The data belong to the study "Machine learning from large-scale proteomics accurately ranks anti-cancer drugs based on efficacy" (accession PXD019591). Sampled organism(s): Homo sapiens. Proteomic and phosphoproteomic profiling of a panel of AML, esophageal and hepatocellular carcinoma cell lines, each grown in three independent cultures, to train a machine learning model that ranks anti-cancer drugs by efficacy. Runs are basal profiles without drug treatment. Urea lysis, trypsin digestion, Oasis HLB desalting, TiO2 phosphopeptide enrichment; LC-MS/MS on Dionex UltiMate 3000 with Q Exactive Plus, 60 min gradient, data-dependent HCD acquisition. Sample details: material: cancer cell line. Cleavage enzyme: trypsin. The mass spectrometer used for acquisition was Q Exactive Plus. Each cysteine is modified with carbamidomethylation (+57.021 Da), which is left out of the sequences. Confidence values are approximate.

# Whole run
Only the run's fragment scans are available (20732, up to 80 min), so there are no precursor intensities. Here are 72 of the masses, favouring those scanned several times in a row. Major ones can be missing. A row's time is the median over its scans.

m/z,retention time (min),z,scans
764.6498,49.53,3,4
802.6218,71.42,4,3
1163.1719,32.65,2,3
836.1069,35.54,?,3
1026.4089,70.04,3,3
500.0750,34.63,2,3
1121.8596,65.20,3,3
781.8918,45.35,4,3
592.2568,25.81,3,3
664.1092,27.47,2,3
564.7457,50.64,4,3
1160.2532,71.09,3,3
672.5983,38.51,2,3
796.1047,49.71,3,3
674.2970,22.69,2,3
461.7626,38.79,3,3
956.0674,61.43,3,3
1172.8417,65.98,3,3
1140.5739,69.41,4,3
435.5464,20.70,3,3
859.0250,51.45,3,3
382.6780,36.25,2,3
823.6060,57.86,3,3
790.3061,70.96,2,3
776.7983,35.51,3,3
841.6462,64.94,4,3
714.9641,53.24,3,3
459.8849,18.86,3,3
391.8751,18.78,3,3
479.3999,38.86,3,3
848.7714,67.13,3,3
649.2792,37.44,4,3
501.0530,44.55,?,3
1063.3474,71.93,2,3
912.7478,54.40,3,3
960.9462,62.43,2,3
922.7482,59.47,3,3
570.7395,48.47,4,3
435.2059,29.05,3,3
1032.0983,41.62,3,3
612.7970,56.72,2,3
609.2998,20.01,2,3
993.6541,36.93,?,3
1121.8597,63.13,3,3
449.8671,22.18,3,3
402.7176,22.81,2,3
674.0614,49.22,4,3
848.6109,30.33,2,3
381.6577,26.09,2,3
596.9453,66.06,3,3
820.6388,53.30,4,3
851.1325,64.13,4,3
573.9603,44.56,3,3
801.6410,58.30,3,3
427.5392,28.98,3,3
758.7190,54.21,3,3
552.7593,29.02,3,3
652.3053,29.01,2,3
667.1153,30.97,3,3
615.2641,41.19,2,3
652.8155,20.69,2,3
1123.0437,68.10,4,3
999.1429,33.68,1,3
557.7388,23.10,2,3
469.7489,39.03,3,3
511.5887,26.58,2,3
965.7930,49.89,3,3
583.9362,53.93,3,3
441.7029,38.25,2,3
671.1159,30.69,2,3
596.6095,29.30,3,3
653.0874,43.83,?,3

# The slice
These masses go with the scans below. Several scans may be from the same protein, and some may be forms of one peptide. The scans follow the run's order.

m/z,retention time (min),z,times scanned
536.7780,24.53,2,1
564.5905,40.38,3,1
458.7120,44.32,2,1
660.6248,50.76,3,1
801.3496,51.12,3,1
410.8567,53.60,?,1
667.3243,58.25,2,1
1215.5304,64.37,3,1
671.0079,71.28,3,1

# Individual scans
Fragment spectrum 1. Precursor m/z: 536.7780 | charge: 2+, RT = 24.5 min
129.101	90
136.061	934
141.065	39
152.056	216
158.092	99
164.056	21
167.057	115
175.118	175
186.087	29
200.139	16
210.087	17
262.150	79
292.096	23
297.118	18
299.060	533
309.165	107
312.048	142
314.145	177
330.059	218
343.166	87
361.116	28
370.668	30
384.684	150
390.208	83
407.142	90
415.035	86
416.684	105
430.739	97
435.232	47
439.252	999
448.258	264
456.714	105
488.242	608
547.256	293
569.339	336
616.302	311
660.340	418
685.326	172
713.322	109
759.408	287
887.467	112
First choice: GQQEREVAR (prob. 0.90)
Fragment matches: 759.41 = y6 | 314.15 = b3 | 175.12 = y1 | 887.47 = y7 | 158.09 = a2 | 435.23 = y7-H2O^2+ | 186.09 = b2 | 297.12 = b3-NH3

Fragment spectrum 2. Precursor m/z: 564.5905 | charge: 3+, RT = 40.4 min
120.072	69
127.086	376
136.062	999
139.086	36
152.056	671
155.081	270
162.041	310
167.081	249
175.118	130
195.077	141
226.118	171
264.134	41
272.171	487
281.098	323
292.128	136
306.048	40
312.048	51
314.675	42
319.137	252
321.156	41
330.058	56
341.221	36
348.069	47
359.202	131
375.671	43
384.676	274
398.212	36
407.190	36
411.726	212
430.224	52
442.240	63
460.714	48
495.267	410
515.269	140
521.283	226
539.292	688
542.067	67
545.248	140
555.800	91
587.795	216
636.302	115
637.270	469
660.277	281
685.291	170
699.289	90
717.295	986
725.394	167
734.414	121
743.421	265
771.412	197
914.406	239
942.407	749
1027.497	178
First choice: RLCDDGPQLPT[Phospho]SPR (prob. 0.50) / RLCDDGPQLPTS[Phospho]PR (prob. 0.50)
Fragment matches, taking the likeliest candidate: 717.30 = b6 | 942.41 = b8 | 539.29 = y5-H3PO4 | 272.17 = y2 | 637.27 = y5 | 127.09 = b2-NH3^2+ | 660.28 = b5 | 155.08 = GP internal | 319.14 = y5^2+ | 914.41 = a8 | 226.12 = PQ internal | 545.25 = b4 | 359.20 = y3 | 175.12 = y1 | 699.29 = b6-H2O | 442.24 = y4-H3PO4 | 430.22 = b3

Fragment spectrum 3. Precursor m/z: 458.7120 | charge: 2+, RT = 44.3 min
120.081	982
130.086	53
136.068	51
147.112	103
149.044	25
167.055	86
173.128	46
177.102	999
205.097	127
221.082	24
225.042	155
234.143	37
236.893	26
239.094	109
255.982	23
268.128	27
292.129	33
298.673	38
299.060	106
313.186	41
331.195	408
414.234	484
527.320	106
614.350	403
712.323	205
First choice: GFSLT[Phospho]PSK (prob. 0.99)
Fragment matches: 177.10 = a2 | 120.08 = Imm-F | 414.23 = y4-H3PO4 | 331.20 = y3 | 614.35 = y6-H3PO4 | 712.32 = y6 | 205.10 = b2 | 527.32 = y5-H3PO4 | 147.11 = y1 | 130.09 = y1-NH3 | 313.19 = y3-H2O | 234.14 = y2 | 292.13 = b3

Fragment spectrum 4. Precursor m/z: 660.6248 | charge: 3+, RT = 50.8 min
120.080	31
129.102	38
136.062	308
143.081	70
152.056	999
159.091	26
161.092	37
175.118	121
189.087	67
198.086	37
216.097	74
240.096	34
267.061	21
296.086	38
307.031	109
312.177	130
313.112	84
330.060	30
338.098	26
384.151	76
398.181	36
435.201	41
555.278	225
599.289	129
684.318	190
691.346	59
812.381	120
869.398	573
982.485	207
First choice: STS[Phospho]QDALSQLGQEGWHR (prob. 0.90)
Fragment matches: 869.40 = y7 | 555.28 = y4 | 982.49 = y8 | 684.32 = y5 | 312.18 = y2 | 599.29 = y10^2+ | 175.12 = y1 | 812.38 = y6 | 216.10 = SQ internal | 189.09 = b2 | 691.35 = y12^2+ | 435.20 = y7^2+ | 161.09 = a2 | 198.09 = SQ-H2O internal | 398.18 = y6-NH3^2+ | 159.09 = Imm-W

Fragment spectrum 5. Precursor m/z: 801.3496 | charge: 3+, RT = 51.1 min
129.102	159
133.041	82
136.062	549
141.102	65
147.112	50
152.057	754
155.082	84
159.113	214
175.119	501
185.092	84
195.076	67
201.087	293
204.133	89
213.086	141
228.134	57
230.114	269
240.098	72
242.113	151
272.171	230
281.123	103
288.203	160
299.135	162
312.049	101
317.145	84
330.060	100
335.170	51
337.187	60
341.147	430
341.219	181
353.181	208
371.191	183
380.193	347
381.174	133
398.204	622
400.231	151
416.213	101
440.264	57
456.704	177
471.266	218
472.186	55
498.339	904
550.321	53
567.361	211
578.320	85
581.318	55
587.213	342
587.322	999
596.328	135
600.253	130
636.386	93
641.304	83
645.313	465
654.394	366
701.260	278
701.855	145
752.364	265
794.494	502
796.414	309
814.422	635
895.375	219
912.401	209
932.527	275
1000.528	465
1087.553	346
First choice: QTSVPDQMDNTSSVCSS[Phospho]PLIR (prob. 0.98)
Fragment matches: 498.34 = y4 | 814.42 = y7-H3PO4 | 398.20 = b4-H2O | 175.12 = y1 | 1000.53 = y9-H3PO4 | 341.15 = PDQ internal | 654.39 = y6-H3PO4 | 1087.55 = y10-H3PO4 | 587.21 = PDQMD internal | 701.26 = PDQMDN internal | 230.11 = b2 | 752.36 = y6 | 895.38 = y7-NH3 | 567.36 = y5-H3PO4 | 912.40 = y7 | 456.70 = y7^2+ | 299.14 = b3-H2O | 288.20 = y2 | 213.09 = b2-NH3 | 416.21 = b4 | 317.15 = b3 | 133.04 = Imm-C(cam) | 472.19 = PDQM internal

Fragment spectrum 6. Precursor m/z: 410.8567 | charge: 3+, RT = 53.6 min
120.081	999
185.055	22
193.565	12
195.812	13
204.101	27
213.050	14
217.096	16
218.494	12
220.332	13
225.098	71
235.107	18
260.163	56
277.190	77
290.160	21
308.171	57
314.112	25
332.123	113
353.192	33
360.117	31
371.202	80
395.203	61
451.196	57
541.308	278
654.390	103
First choice: FS[Phospho]DFLGLHSK (prob. 0.99)
Fragment matches: 120.08 = Imm-F | 541.31 = y5 | 332.12 = b3-H3PO4 | 654.39 = y6 | 371.20 = y3 | 225.10 = HS internal | 395.20 = GLHS internal | 308.17 = GLH internal | 353.19 = y3-H2O | 217.10 = b2-H3PO4

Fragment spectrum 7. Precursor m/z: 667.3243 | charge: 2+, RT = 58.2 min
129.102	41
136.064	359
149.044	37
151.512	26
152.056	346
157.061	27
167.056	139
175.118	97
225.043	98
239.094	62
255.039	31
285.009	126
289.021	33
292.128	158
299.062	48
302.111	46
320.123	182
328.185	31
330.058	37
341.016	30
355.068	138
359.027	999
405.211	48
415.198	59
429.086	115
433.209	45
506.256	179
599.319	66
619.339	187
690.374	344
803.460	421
First choice: SS[Phospho]YLLAITTER (prob. 0.75) / S[Phospho]SYLLAITTER (prob. 0.25)
Fragment matches, taking the likeliest candidate: 803.46 = y7 | 690.37 = y6 | 619.34 = y5 | 320.12 = b3-H3PO4 | 506.26 = y4 | 175.12 = y1 | 405.21 = y3 | 433.21 = b4-H3PO4 | 255.04 = b2 | 157.06 = b2-H3PO4

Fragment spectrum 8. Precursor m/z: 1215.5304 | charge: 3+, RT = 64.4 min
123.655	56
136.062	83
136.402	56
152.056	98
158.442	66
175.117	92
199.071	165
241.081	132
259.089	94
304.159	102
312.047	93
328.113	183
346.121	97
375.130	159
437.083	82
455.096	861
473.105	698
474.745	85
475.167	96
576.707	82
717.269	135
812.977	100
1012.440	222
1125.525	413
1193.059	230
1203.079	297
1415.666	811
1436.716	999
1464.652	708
First choice: DTEEQNPETVNWEDRPST[Phospho]PTILGYEVMEER (prob. 0.55) / DTEEQNPETVNWEDRPS[Phospho]TPTILGYEVMEER (prob. 0.20) / DTEEQNPET[Phospho]VNWEDRPSTPTILGYEVMEER (prob. 0.10)
Fragment matches, taking the likeliest candidate: 1436.72 = y12 | 1415.67 = y24-H3PO4^2+ | 1464.65 = y24^2+ | 1125.53 = y9 | 1012.44 = y8 | 328.11 = b3-H2O | 199.07 = b2-H2O | 717.27 = b6 | 304.16 = y2 | 346.12 = b3 | 475.17 = b4 | 175.12 = y1

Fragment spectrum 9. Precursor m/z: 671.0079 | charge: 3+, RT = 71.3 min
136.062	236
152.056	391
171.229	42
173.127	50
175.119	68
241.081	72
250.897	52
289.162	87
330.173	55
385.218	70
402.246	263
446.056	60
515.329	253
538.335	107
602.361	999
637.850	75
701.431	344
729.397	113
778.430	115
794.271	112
First choice: KNS[Phospho]LISSLEEEVSILNR (prob. 0.35) / KNSLISS[Phospho]LEEEVSILNR (prob. 0.25) / KNSLIS[Phospho]SLEEEVSILNR (prob. 0.25)
Fragment matches, taking the likeliest candidate: 602.36 = y5 | 701.43 = y6 | 402.25 = y3 | 515.33 = y4 | 538.34 = b5-H3PO4 | 289.16 = y2 | 385.22 = y3-NH3 | 175.12 = y1

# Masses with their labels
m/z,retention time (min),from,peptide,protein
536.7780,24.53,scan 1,GQQEREVAR,NUMA1
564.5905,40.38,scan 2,RLCDDGPQLPT[Phospho]SPR (site uncertain),SORBS3
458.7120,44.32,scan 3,GFSLT[Phospho]PSK,COIL
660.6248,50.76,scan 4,STS[Phospho]QDALSQLGQEGWHR,ARHGAP23
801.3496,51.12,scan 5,QTSVPDQMDNTSSVCSS[Phospho]PLIR,SNX16
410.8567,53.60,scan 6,FS[Phospho]DFLGLHSK,SNX2
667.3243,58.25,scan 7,SS[Phospho]YLLAITTER (site uncertain),ARHGAP23
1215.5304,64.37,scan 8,DTEEQNPETVNWEDRPST[Phospho]PTILGYEVMEER (site uncertain),SNX16
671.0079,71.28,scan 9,KNS[Phospho]LISSLEEEVSILNR (site uncertain),NUMA1

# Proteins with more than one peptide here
- Scans 1 and 9: 2 peptides of Nuclear mitotic apparatus protein 1 (NUMA1, Q14980). These scans cover residues 1000-1008 and 1223-1239 of its 2115 residues.
- Scans 4 and 7: 2 peptides of Rho GTPase-activating protein 23 (ARHGAP23, Q9P227). These scans cover residues 332-348 and 610-620 of its 1491 residues.
- Scans 5 and 8: 2 peptides of Sorting nexin-16 (SNX16, P57768). These scans cover residues 54-74 and 92-121 of its 344 residues.